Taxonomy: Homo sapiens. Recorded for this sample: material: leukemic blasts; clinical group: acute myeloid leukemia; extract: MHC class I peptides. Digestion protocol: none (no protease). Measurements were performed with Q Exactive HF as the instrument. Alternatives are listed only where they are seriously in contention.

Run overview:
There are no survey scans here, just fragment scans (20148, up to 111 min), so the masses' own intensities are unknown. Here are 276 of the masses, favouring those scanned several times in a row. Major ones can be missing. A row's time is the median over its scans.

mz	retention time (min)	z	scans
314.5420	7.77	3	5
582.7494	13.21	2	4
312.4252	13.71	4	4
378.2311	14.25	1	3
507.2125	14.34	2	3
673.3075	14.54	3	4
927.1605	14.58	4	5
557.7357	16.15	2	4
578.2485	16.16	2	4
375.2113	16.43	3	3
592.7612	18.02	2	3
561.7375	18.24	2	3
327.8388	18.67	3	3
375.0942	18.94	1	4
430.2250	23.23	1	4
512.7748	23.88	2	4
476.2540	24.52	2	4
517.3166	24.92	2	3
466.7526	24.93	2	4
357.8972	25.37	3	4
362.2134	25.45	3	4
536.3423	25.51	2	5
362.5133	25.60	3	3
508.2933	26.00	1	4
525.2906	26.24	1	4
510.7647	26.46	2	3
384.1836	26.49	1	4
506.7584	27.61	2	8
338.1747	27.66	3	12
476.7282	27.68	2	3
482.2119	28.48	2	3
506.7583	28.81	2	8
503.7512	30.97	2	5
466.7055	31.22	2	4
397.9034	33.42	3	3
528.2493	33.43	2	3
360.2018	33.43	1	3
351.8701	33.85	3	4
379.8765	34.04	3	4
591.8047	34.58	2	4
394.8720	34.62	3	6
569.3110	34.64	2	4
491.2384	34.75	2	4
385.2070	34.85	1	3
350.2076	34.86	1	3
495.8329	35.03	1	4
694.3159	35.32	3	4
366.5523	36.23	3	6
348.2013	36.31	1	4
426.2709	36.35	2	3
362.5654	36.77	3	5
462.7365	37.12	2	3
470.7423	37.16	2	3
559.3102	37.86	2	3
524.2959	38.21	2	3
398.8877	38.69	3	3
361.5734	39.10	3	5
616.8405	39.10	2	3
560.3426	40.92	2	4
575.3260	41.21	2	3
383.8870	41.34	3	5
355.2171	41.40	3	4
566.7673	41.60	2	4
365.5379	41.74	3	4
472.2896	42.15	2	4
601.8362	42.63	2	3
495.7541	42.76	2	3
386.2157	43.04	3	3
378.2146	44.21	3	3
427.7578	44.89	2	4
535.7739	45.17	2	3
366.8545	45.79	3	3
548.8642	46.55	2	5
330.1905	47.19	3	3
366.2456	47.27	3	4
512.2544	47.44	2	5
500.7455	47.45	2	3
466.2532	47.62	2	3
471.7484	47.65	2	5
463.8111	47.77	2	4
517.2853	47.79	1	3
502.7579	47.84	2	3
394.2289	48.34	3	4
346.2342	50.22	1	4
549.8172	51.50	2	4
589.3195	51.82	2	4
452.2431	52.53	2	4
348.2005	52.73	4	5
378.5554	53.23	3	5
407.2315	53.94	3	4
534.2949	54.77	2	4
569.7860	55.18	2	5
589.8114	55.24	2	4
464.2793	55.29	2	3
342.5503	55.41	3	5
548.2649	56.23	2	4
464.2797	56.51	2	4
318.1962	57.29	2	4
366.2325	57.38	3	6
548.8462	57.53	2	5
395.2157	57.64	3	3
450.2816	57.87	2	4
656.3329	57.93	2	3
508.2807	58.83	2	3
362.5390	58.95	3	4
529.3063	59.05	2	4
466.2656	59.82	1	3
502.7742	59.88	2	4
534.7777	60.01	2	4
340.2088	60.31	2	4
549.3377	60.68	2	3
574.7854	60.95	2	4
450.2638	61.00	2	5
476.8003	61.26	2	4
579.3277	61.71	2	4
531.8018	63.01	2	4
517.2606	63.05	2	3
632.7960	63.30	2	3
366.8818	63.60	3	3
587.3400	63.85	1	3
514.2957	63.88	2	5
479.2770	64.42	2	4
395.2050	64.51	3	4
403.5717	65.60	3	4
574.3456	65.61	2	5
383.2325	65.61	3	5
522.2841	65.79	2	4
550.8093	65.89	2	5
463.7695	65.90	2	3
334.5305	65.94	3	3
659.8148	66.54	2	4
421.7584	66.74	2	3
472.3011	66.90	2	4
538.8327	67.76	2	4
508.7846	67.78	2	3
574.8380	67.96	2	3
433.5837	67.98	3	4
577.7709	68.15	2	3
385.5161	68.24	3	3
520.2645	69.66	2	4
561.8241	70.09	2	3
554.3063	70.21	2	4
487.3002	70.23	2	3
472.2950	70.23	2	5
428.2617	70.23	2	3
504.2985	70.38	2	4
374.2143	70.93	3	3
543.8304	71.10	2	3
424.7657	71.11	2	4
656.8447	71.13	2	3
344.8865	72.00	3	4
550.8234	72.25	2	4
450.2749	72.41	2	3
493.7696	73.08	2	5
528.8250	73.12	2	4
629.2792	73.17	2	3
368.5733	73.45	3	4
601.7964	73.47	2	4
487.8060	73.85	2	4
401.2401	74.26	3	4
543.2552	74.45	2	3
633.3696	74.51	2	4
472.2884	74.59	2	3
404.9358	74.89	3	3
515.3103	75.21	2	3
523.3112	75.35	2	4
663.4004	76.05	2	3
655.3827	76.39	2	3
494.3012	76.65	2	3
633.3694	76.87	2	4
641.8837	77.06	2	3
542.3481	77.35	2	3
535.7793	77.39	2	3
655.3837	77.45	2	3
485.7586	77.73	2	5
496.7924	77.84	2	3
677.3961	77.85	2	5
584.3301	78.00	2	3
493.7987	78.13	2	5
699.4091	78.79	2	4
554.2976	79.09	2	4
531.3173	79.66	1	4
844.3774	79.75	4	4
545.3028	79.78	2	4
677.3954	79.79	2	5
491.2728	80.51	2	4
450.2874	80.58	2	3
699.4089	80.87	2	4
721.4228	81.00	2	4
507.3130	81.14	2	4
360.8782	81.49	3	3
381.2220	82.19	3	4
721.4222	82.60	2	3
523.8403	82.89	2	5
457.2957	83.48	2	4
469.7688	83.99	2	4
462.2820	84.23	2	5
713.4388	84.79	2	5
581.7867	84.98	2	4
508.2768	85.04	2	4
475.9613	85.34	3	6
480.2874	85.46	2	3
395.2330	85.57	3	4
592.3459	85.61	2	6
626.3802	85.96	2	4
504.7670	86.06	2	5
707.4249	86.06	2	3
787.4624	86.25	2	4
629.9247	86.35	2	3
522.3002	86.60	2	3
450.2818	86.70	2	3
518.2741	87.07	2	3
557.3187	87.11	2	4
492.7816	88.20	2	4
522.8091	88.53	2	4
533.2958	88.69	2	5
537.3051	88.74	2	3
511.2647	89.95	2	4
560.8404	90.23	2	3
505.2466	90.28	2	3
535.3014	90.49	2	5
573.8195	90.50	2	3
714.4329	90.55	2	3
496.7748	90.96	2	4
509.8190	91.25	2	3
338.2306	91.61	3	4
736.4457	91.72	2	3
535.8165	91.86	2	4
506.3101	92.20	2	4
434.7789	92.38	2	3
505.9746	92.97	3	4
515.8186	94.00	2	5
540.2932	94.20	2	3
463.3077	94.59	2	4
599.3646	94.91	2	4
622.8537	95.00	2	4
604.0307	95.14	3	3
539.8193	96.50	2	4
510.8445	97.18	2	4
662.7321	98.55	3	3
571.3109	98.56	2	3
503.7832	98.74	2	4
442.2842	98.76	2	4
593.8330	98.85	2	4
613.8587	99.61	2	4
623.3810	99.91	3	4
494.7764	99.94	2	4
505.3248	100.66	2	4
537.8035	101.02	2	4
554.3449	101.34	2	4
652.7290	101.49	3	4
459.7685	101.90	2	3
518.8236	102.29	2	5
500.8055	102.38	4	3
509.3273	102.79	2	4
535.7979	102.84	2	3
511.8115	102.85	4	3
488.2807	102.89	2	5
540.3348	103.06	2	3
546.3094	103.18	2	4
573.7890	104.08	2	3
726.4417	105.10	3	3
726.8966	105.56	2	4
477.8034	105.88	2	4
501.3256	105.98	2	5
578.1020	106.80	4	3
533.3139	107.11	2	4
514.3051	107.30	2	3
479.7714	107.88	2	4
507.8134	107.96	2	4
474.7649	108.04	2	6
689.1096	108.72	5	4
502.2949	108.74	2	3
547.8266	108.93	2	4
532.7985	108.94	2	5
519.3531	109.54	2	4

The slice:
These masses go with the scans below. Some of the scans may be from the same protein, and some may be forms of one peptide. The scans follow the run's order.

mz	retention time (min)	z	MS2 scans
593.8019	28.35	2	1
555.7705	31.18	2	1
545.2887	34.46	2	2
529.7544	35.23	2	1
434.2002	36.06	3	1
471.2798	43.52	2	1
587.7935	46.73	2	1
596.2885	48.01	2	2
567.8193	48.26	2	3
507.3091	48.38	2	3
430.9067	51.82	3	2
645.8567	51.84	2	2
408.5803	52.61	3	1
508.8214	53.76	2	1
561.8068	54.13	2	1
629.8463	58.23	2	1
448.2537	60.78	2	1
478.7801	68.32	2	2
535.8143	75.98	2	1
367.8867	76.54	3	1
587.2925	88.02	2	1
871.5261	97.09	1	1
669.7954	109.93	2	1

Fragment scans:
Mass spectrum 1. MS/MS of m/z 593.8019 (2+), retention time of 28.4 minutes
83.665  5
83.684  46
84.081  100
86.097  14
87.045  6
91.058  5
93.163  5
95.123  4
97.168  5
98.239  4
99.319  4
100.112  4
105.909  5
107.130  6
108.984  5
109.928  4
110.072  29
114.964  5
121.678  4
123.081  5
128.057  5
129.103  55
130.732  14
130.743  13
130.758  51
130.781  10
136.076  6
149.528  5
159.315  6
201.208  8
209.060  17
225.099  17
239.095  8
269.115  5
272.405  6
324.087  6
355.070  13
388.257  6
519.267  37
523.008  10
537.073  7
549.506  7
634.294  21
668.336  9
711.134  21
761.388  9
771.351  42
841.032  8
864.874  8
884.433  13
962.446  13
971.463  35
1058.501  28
Candidate peptides:
- KSSIHDARSW [firm, 99%]
Source protein: Serine/threonine-protein kinase 40 (STK40, Q8N2I9)
Fragment ions: 519.267 y4, 634.294 y5, 771.351 y6, 884.433 y7, 971.463 y8, 1058.501 y9, 668.336 b6, 84.081 imm K-NH3, 86.097 imm L/I, 110.072 imm H

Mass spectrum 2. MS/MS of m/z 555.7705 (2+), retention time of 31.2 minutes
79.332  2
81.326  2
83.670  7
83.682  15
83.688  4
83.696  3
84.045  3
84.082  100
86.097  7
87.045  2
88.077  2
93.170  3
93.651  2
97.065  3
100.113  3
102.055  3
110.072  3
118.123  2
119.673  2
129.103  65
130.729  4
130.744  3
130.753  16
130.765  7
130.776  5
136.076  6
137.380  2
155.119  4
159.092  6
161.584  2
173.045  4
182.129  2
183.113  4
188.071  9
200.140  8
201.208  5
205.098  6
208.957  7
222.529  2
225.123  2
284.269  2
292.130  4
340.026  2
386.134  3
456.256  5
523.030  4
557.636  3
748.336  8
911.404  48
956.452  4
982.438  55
Candidate peptides:
- KAYGRNESW [firm, 99%]
Source protein: DNA dC->dU-editing enzyme APOBEC-3F (APOBEC3F, Q8IUX4)
Fragment ions: 205.098 y1, 292.130 y2, 748.336 y6, 911.404 y7, 982.438 y8, 200.140 b2, 182.129 b2-H2O, 183.113 b2-NH3, 84.045 imm E-H2O, 84.082 imm K-NH3, 102.055 imm E, 136.076 imm Y, 159.092 imm W

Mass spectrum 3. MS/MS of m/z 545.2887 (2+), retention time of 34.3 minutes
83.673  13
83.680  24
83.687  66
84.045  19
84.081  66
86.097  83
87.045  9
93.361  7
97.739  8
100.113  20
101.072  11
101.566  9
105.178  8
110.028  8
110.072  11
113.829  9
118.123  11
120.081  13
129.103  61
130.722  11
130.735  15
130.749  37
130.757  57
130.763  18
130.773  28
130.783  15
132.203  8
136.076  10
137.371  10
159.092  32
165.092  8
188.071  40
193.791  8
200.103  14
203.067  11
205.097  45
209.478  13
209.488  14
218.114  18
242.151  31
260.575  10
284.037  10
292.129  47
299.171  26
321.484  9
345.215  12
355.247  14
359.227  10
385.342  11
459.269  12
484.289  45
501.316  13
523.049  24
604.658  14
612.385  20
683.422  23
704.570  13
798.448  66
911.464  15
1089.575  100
Candidate peptides:
- RVVEKADSW [firm, 99%]
Source protein: Cell cycle and apoptosis regulator protein 2 (CCAR2, Q8N163)
Fragment ions: 205.097 y1, 292.129 y2, 355.247 b3, 484.289 b4, 612.385 b5, 683.422 b6, 798.448 b7, 1089.575 precursor, 84.045 imm E-H2O, 84.081 imm K-NH3, 159.092 imm W

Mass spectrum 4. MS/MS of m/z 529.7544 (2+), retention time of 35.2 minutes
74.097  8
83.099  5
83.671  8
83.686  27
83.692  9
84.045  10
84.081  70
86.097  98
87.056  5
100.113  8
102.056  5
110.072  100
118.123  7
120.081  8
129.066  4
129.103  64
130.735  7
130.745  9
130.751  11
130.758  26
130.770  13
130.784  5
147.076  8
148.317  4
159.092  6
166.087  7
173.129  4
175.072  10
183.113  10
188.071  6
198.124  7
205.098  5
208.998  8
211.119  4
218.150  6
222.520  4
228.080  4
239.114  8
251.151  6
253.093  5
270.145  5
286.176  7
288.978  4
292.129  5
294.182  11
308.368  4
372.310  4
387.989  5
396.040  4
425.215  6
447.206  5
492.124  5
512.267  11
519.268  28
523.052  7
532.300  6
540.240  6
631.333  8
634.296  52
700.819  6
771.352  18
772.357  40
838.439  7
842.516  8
Compared with scan 1, this peptide measures about 128.10 Da lighter. Shared peaks include that scan's y4, y5 and y6. Shifted by that mass: that scan's b6 to 540.240 (b5 here).
Candidate peptides:
- SSIHDARSW [firm, 99%]
Source protein: Serine/threonine-protein kinase 40 (STK40, Q8N2I9)
Fragment ions: 205.098 y1, 292.129 y2, 519.268 y4, 634.296 y5, 771.352 y6, 175.072 b2, 425.215 b4, 540.240 b5, 270.145 b3-H2O, 147.076 a2, 86.097 imm L/I, 110.072 imm H, 159.092 imm W

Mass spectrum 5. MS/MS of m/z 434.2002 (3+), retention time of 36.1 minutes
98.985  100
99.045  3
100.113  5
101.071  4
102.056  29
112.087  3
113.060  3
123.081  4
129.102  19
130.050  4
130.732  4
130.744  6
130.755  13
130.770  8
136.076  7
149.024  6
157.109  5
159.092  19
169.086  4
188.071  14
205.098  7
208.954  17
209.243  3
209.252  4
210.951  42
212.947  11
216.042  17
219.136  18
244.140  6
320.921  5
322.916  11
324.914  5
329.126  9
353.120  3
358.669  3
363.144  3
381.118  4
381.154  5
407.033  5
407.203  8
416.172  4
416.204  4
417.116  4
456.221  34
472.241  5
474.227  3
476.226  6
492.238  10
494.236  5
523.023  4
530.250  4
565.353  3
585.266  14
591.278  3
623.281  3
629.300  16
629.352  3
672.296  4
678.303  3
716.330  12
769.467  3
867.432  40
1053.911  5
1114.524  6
Candidate peptides:
- RSPDESHRMW [firm, 99%]
Source protein: Periodic tryptophan protein 1 homolog (PWP1, Q13610)
Fragment ions: 205.098 y1, 492.238 y3, 629.300 y4, 716.330 y5, 358.669 y5++, 244.140 b2, 456.221 b4, 585.266 b5, 672.296 b6, 474.227 b8-H2O++, 102.056 imm E, 112.087 imm R-NH3, 159.092 imm W

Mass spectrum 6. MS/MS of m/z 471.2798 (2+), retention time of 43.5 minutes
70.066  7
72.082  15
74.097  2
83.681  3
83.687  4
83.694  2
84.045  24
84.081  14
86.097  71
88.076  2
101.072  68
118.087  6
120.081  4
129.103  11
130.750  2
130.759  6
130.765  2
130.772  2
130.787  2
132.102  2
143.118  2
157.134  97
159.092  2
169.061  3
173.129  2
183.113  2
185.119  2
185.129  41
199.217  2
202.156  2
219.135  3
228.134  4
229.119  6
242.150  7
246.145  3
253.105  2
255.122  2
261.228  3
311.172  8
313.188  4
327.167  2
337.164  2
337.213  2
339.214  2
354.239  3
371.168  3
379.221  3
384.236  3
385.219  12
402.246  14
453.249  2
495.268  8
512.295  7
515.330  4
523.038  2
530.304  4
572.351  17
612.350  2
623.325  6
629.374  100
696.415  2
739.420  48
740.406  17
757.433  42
Candidate peptides:
- ALQGGLRQV [firm, 99%]
Source protein: Histone-lysine N-methyltransferase 2B (KMT2B, Q9UMN6)
Fragment ions: 118.087 y1, 246.145 y2, 402.246 y3, 515.330 y4, 572.351 y5, 629.374 y6, 757.433 y7, 379.221 y7++, 185.129 b2, 313.188 b3, 696.415 b7, 228.134 y2-H2O, 229.119 y2-NH3, 384.236 y3-H2O, 385.219 y3-NH3, 612.350 y6-NH3, 740.406 y7-NH3, 157.134 a2, 242.150 int LQ, 72.082 imm V, 84.045 imm Q-NH3, 86.097 imm L/I, 101.072 imm Q

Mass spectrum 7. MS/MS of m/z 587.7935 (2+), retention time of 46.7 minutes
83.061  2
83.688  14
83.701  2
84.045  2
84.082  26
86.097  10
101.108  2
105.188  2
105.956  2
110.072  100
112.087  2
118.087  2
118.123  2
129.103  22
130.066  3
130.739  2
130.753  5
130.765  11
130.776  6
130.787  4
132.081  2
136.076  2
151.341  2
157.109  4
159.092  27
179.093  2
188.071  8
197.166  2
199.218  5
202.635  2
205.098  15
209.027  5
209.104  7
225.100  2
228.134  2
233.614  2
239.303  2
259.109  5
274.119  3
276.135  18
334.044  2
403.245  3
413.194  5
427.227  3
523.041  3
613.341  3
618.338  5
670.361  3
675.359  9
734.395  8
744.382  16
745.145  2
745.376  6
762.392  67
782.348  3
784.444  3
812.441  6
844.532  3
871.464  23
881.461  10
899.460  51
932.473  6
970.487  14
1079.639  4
Candidate peptides:
- RVFSQGSHAW [firm, 99%]
Source protein: E3 ubiquitin-protein ligase TRIM35 (TRIM35, Q9UPQ4)
Fragment ions: 205.098 y1, 276.135 y2, 413.194 y3, 403.245 b3, 618.338 b5, 675.359 b6, 762.392 b7, 970.487 b9, 744.382 b7-H2O, 734.395 a7, 209.104 int HA, 225.100 int SH, 84.045 imm Q-NH3, 110.072 imm H, 112.087 imm R-NH3, 159.092 imm W

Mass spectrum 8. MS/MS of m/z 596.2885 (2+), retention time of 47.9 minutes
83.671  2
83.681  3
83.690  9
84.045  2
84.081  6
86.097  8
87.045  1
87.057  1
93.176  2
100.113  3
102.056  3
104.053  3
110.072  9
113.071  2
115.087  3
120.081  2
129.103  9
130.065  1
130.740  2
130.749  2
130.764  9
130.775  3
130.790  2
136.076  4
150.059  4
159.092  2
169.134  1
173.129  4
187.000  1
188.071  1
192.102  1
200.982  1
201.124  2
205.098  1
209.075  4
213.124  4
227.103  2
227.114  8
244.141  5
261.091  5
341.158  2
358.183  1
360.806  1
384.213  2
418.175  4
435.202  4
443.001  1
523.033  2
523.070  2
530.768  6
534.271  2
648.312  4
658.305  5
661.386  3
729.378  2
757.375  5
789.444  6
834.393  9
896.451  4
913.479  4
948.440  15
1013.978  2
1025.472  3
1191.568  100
Candidate peptides:
- SRNWNVREM [firm, 99%]
Source protein: Mitogen-activated protein kinase kinase kinase 1 (MAP3K1, Q13233)
Fragment ions: 150.059 y1, 435.202 y3, 534.271 y4, 648.312 y5, 834.393 y6, 948.440 y7, 244.141 b2, 358.183 b3, 658.305 b5, 757.375 b6, 913.479 b7, 261.091 y2-H2O, 418.175 y3-NH3, 227.114 b2-NH3, 341.158 b3-NH3, 896.451 b7-NH3, 729.378 a6, 1191.568 precursor, 84.045 imm E-H2O, 87.057 imm N, 102.056 imm E, 104.053 imm M, 159.092 imm W

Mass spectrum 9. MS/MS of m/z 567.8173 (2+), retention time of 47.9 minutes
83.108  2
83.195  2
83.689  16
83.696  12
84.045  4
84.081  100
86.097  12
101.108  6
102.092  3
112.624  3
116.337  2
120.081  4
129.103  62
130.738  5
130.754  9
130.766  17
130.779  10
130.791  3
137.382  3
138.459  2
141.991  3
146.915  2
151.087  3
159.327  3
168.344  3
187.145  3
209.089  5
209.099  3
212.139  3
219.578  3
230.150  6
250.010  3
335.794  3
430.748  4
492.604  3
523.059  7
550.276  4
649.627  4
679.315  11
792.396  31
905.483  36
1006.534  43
Candidate peptides:
- KTILERNNF [firm, 99%]
Source protein: Adenosine 5'-monophosphoramidase HINT3 (HINT3, Q9NQE9)
Fragment ions: 550.276 y4, 679.315 y5, 792.396 y6, 905.483 y7, 1006.534 y8, 230.150 b2, 212.139 b2-H2O, 101.108 a1, 84.045 imm E-H2O, 84.081 imm K-NH3, 86.097 imm L/I, 120.081 imm F

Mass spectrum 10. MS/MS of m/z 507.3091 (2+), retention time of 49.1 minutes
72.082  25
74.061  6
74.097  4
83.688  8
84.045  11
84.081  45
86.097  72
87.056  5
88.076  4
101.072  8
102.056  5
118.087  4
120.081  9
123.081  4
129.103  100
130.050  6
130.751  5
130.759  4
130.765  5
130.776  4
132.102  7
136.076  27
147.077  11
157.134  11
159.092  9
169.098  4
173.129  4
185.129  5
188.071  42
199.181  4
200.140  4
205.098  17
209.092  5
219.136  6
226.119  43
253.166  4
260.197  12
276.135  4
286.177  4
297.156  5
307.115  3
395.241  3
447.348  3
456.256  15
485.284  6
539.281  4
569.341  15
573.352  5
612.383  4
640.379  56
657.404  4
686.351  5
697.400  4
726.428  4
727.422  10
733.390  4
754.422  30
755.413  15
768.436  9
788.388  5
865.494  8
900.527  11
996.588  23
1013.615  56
Candidate peptides:
- IRADLANKL [firm, 99%]
Source protein: Centrosomal protein of 128 kDa (CEP128, Q6ZU80)
Fragment ions: 132.102 y1, 260.197 y2, 900.527 y8, 456.256 b4, 569.341 b5, 640.379 b6, 754.422 b7, 253.166 b2-NH3, 865.494 b8-NH3, 612.383 a6, 726.428 a7, 1013.615 precursor, 84.081 imm K-NH3, 86.097 imm L/I, 87.056 imm N

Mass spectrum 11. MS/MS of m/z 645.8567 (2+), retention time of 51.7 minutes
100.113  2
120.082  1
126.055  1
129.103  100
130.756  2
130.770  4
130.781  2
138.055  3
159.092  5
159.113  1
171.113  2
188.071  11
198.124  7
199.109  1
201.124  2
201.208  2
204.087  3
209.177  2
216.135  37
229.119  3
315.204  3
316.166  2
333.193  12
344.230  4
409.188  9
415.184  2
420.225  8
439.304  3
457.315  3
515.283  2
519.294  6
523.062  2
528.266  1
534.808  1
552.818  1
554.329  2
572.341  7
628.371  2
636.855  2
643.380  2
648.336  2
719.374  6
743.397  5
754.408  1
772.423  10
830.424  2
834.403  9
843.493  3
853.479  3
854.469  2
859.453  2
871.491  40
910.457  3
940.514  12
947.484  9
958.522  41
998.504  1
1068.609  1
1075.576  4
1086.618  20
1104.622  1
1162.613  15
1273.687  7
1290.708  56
Candidate peptides:
- KSKLDAEVSKW [firm, 99%]
Source protein: Catenin alpha-1 (CTNNA1, P35221)
Fragment ions: 333.193 y2, 420.225 y3, 519.294 y4, 648.336 y5, 719.374 y6, 834.403 y7, 947.484 y8, 1075.576 y9, 1162.613 y10, 216.135 b2, 344.230 b3, 457.315 b4, 572.341 b5, 643.380 b6, 772.423 b7, 871.491 b8, 958.522 b9, 1086.618 b10, 316.166 y2-NH3, 409.188 y7-NH3++, 198.124 b2-H2O, 199.109 b2-NH3, 439.304 b4-H2O, 554.329 b5-H2O, 754.408 b7-H2O, 853.479 b8-H2O, 854.469 b8-NH3, 940.514 b9-H2O, 1068.609 b10-H2O, 534.808 b10-H2O++, 843.493 a8, 636.855 precursor-H2O++, 1290.708 precursor, 201.124 int LD-CO, 229.119 int LD, 315.204 int VSK, 415.184 int DAEV, 159.092 imm W

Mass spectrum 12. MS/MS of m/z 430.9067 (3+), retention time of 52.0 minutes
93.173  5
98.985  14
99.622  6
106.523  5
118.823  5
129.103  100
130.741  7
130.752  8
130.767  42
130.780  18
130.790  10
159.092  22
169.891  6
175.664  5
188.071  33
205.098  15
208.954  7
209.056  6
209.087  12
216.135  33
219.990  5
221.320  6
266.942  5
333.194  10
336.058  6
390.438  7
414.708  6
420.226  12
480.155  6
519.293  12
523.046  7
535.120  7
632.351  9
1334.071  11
The same neutral mass as scan 11, in a different charge state and at about the same time. The peaks in common include scan 11's b2, y2, y3 and y4.
Candidate peptides:
- KSKLDAEVSKW [firm, 99%]
Source protein: Catenin alpha-1 (CTNNA1, P35221)
Fragment ions: 205.098 y1, 333.194 y2, 420.226 y3, 519.293 y4, 216.135 b2, 159.092 imm W

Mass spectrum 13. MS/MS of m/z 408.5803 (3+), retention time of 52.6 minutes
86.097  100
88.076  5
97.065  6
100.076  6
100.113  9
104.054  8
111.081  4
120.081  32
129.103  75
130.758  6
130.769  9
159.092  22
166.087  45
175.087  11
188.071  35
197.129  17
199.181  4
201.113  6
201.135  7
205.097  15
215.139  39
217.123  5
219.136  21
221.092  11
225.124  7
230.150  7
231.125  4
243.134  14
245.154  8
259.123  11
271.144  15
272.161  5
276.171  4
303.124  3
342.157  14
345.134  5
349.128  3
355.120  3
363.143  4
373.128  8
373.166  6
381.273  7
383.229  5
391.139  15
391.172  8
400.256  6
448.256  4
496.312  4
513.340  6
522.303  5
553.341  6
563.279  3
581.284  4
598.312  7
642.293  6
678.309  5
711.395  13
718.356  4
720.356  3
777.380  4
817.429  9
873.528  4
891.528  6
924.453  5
Candidate peptides:
- KSALIIQKHW [firm, 99%]
Source protein: IQ calmodulin-binding motif-containing protein 1 (IQCB1, Q15051)
Fragment ions: 205.097 y1, 342.157 y2, 598.312 y4, 711.395 y5, 400.256 b4, 513.340 b5, 581.284 y4-NH3, 383.229 b4-NH3, 496.312 b5-NH3, 272.161 int SAL, 86.097 imm L/I, 159.092 imm W

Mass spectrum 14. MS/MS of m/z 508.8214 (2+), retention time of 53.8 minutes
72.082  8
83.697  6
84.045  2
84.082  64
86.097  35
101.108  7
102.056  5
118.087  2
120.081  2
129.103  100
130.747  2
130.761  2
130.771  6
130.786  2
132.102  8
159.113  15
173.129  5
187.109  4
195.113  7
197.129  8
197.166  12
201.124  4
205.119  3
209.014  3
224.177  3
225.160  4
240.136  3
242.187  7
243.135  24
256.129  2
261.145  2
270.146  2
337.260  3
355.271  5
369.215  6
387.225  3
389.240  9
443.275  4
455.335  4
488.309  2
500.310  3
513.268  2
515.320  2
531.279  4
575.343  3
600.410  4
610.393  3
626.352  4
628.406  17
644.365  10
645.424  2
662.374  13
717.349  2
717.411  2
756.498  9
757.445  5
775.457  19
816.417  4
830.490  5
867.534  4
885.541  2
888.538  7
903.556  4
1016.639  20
Candidate peptides:
- KLLSSVKEI [firm, 99%]
Source protein: Tyrosine-protein kinase ABL1 (ABL1, P00519)
Fragment ions: 132.102 y1, 261.145 y2, 389.240 y3, 488.309 y4, 575.343 y5, 662.374 y6, 775.457 y7, 888.538 y8, 242.187 b2, 355.271 b3, 628.406 b6, 756.498 b7, 885.541 b8, 443.275 b8++, 243.135 y2-H2O, 644.365 y6-H2O, 757.445 y7-H2O, 224.177 b2-H2O, 225.160 b2-NH3, 337.260 b3-H2O, 610.393 b6-H2O, 867.534 b8-H2O, 101.108 a1, 600.410 a6, 500.310 precursor-NH3++, 1016.639 precursor, 387.225 int LSSV, 72.082 imm V, 84.045 imm E-H2O, 84.082 imm K-NH3, 86.097 imm L/I, 102.056 imm E

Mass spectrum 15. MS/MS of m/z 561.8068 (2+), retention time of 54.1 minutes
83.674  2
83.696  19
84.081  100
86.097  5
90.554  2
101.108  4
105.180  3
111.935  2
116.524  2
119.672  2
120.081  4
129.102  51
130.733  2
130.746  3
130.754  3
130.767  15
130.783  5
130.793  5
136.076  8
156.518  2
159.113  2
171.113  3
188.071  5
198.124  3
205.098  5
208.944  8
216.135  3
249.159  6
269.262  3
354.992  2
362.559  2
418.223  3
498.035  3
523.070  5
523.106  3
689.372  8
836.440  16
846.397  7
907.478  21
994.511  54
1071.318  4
Candidate peptides:
- KSAFVRTQW [firm, 99%]
Source protein: Zinc fingers and homeoboxes protein 1 (ZHX1, Q9UKY1)
Fragment ions: 205.098 y1, 689.372 y5, 836.440 y6, 907.478 y7, 994.511 y8, 216.135 b2, 198.124 b2-H2O, 101.108 a1, 84.081 imm K-NH3, 120.081 imm F

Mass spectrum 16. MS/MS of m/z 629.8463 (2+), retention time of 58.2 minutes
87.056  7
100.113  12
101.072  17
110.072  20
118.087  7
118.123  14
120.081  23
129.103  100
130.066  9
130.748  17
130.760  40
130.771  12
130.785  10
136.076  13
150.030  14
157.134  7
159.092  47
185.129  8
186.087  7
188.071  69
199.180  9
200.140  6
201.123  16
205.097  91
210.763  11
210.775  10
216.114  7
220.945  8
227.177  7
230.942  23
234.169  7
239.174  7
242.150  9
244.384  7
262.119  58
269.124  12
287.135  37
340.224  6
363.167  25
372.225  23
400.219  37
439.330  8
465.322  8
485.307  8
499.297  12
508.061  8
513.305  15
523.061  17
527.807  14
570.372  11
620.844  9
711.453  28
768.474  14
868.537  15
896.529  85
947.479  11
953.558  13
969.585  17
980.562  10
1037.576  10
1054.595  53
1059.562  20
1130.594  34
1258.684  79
Candidate peptides:
- KALRELGQTGW [firm, 99%]
Source protein: Suppressor of cytokine signaling 2 (SOCS2, O14508)
Fragment ions: 205.097 y1, 262.119 y2, 363.167 y3, 1059.562 y9, 1130.594 y10, 200.140 b2, 711.453 b6, 768.474 b7, 896.529 b8, 499.297 b9++, 1054.595 b10, 527.807 b10++, 980.562 b9-NH3, 1037.576 b10-NH3, 868.537 a8, 620.844 precursor-H2O++, 1258.684 precursor, 269.124 int GQT-H2O, 287.135 int GQT, 400.219 int LGQT, 101.072 imm Q, 159.092 imm W

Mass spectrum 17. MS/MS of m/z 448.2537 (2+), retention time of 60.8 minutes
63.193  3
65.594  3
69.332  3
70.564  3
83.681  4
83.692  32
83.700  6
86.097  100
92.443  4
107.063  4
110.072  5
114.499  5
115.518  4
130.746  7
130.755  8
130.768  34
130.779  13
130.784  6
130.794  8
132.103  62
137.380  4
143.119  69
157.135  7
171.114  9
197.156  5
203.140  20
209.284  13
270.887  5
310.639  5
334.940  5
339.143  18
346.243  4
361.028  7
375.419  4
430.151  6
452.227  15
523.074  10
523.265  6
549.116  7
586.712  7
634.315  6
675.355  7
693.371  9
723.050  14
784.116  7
Candidate peptides:
- LSNHAVAAL [fair, 75%]
Source protein: Actin-related protein T1 (ACTRT1, Q8TDG2), if the peptide is right
Fragment ions: 132.103 y1, 203.140 y2, 452.227 b4, 523.265 b5, 693.371 b7, 675.355 b7-H2O, 339.143 int SNH, 86.097 imm L/I, 110.072 imm H

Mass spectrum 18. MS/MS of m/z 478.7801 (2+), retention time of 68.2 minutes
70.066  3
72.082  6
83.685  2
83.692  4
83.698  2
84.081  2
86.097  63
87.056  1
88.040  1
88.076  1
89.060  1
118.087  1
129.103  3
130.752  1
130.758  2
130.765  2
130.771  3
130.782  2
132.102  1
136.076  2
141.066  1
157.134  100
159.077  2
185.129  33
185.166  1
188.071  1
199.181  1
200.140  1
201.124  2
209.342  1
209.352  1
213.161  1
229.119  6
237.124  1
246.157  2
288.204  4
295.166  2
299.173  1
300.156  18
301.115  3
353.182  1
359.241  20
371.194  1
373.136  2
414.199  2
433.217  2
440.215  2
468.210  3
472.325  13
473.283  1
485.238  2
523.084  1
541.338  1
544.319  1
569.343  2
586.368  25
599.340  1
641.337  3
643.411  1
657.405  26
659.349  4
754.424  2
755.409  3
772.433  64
Candidate peptides:
- ALDANIARL [firm, 99%]
Source protein: Coiled-coil domain-containing protein 14 (CCDC14, Q49A88)
Fragment ions: 132.102 y1, 288.204 y2, 359.241 y3, 472.325 y4, 586.368 y5, 657.405 y6, 772.433 y7, 185.129 b2, 300.156 b3, 371.194 b4, 485.238 b5, 569.343 y5-NH3, 754.424 y7-H2O, 755.409 y7-NH3, 353.182 b4-H2O, 468.210 b5-NH3, 157.134 a2, 201.124 int LD-CO, 229.119 int LD, 299.173 int ANI, 301.115 int DAN, 414.199 int LDAN, 86.097 imm L/I, 87.056 imm N, 88.040 imm D

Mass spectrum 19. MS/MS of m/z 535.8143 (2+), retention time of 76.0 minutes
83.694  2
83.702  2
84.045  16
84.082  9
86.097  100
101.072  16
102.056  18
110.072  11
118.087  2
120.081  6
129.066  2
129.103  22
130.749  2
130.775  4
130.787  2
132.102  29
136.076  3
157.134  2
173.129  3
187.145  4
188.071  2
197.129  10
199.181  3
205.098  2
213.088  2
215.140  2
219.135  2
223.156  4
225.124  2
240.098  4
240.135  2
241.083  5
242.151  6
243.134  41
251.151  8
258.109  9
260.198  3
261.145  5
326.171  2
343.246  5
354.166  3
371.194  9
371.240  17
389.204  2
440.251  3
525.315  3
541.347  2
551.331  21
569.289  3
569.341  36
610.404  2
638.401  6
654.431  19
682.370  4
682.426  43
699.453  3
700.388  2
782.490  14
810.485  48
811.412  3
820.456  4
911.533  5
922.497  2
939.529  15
Candidate peptides:
- RTLPTLQEL [firm, 99%]
Source protein: Ribonuclease inhibitor (RNH1, P13489)
Fragment ions: 132.102 y1, 261.145 y2, 389.204 y3, 700.388 y6, 371.240 b3, 569.341 b5, 682.426 b6, 810.485 b7, 939.529 b8, 243.134 y2-H2O, 371.194 y3-H2O, 551.331 b5-H2O, 922.497 b8-NH3, 343.246 a3, 541.347 a5, 654.431 a6, 782.490 a7, 911.533 a8, 187.145 int TL-CO, 197.129 int TL-H2O, 215.140 int TL, 240.098 int QE-H2O, 242.151 int LQ, 258.109 int QE, 440.251 int PTLQ, 84.045 imm E-H2O, 86.097 imm L/I, 101.072 imm Q, 102.056 imm E

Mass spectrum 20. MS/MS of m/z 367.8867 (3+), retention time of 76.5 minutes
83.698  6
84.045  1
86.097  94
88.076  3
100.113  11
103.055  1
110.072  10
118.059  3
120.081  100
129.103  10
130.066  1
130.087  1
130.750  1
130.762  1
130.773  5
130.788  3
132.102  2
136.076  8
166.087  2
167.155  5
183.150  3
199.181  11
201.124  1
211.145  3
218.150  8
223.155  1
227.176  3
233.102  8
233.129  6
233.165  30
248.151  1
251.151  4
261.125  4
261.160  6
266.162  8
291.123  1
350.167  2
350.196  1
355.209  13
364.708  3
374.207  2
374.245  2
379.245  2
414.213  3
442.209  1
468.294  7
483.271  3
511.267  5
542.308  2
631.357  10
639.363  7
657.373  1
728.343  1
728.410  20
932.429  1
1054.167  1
Candidate peptides:
- FILPYIHKA [firm, 99%]
Source protein: Lysophospholipid acyltransferase 5 (LPCAT3, Q6P1A2)
Fragment ions: 218.150 y2, 355.209 y3, 468.294 y4, 631.357 y5, 728.410 y6, 364.708 y6++, 261.160 b2, 374.245 b3, 201.124 y2-NH3, 233.165 a2, 183.150 int LP-CO, 199.181 int IL-CO, 211.145 int LP, 223.155 int IH-CO, 227.176 int IL, 233.129 int PY-CO, 251.151 int IH, 261.125 int PY, 266.162 int HK, 374.207 int LPY, 379.245 int IHK, 414.213 int YIH, 511.267 int PYIH, 542.308 int YIHK, 639.363 int PYIHK, 86.097 imm L/I, 110.072 imm H, 120.081 imm F, 136.076 imm Y

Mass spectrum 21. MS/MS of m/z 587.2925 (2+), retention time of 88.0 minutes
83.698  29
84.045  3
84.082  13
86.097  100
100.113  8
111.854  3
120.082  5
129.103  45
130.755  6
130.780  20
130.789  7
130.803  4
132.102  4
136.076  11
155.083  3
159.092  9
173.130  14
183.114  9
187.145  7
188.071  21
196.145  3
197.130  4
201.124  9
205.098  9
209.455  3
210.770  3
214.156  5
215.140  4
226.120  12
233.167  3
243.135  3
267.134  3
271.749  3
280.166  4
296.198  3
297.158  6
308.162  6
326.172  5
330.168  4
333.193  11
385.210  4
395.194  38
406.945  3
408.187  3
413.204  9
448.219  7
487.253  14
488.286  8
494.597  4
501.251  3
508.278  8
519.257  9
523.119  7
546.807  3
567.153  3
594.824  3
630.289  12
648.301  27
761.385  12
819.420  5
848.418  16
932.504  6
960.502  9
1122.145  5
Candidate peptides:
- (pyro)-QTLSLEADKW [firm, 99%]
Source protein: Tyrosine-protein kinase JAK3 (JAK3, P52333)
Fragment ions: 205.098 y1, 333.193 y2, 448.219 y3, 519.257 y4, 648.301 y5, 761.385 y6, 848.418 y7, 326.172 b3, 413.204 b4, 501.251 y4-H2O, 630.289 y5-H2O, 308.162 b3-H2O, 395.194 b4-H2O, 508.278 b5-H2O, 84.045 a1, 385.210 a4, 173.130 int LS-CO, 183.114 int LS-H2O, 187.145 int TL-CO, 197.130 int TL-H2O, 201.124 int LS, 215.140 int TL, 243.135 int LE, 330.168 int SLE, 84.082 imm K-NH3, 86.097 imm L/I, 159.092 imm W

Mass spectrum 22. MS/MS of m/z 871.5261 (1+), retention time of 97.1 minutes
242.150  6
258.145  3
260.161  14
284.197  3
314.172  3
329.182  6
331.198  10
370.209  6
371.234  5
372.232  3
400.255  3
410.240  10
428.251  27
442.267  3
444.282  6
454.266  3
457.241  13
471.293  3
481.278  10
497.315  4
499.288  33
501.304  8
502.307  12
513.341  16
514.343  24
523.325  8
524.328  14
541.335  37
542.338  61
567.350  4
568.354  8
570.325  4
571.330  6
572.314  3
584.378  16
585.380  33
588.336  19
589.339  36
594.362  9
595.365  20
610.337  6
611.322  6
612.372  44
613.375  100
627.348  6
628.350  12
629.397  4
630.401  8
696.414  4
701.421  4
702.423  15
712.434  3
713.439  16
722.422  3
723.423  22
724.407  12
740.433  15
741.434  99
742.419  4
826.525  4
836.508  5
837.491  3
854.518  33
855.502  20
Candidate peptides:
- GLISGLAQL [firm, 99%]
Source protein: Ferroportin (SLC40A1, Q9NP59)
Fragment ions: 260.161 y2, 331.198 y3, 444.282 y4, 501.304 y5, 588.336 y6, 701.421 y7, 284.197 b3, 428.251 b5, 541.335 b6, 612.372 b7, 740.433 b8, 242.150 y2-H2O, 570.325 y6-H2O, 410.240 b5-H2O, 523.325 b6-H2O, 594.362 b7-H2O, 722.422 b8-H2O, 400.255 a5, 513.341 a6, 584.378 a7, 712.434 a8, 258.145 int ISG, 329.182 int SGLA, 370.209 int GLAQ

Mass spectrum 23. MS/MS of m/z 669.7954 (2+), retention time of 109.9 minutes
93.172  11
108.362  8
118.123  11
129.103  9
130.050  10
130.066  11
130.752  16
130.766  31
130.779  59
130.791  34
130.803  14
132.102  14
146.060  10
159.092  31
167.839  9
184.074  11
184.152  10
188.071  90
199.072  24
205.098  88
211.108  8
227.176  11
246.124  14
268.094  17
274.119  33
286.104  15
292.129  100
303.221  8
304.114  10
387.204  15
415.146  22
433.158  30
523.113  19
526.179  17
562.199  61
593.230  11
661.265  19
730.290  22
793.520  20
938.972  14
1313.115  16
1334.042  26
Candidate peptides:
- (ac)-SSSEEVSWISW [firm, 99%]
Source protein: Casein kinase II subunit beta (CSNK2B, P67870)
Fragment ions: 205.098 y1, 292.129 y2, 130.050 b1, 304.114 b3, 433.158 b4, 562.199 b5, 661.265 b6, 274.119 y2-H2O, 387.204 y3-H2O, 199.072 b2-H2O, 286.104 b3-H2O, 415.146 b4-H2O, 730.290 b7-H2O, 159.092 imm W

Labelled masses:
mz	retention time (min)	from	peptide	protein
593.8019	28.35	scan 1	KSSIHDARSW	STK40
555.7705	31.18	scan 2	KAYGRNESW	APOBEC3F
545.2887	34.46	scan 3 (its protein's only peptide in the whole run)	RVVEKADSW	CCAR2 (rests on one peptide)
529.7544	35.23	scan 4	SSIHDARSW	STK40
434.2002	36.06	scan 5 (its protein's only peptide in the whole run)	RSPDESHRMW	PWP1 (rests on one peptide)
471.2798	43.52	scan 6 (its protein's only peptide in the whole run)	ALQGGLRQV	KMT2B (rests on one peptide)
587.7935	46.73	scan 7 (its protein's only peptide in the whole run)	RVFSQGSHAW	TRIM35 (rests on one peptide)
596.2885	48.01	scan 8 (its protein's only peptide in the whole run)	SRNWNVREM	MAP3K1 (rests on one peptide)
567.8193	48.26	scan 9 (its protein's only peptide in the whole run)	KTILERNNF	HINT3 (rests on one peptide)
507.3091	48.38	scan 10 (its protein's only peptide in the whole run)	IRADLANKL	CEP128 (rests on one peptide)
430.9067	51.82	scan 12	KSKLDAEVSKW	CTNNA1
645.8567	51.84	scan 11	KSKLDAEVSKW	CTNNA1
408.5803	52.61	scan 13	KSALIIQKHW	IQCB1
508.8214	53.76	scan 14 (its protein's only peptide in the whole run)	KLLSSVKEI	ABL1 (rests on one peptide)
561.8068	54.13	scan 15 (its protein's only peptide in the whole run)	KSAFVRTQW	ZHX1 (rests on one peptide)
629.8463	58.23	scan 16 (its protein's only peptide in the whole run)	KALRELGQTGW	SOCS2 (rests on one peptide)
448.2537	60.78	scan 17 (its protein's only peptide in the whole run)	LSNHAVAAL (uncertain)	ACTRT1, if the peptide is right (rests on one peptide)
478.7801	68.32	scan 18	ALDANIARL	CCDC14
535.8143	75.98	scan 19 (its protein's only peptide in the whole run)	RTLPTLQEL	RNH1 (rests on one peptide)
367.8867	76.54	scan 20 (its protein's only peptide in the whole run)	FILPYIHKA	LPCAT3 (rests on one peptide)
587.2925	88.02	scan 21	(pyro)-QTLSLEADKW	JAK3
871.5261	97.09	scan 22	GLISGLAQL	SLC40A1
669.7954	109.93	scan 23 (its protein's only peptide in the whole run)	(ac)-SSSEEVSWISW	CSNK2B (rests on one peptide)

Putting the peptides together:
- Scans 1 and 4: 2 peptides of Serine/threonine-protein kinase 40 (STK40, Q8N2I9). These scans cover residues 389-398 of its 435 residues.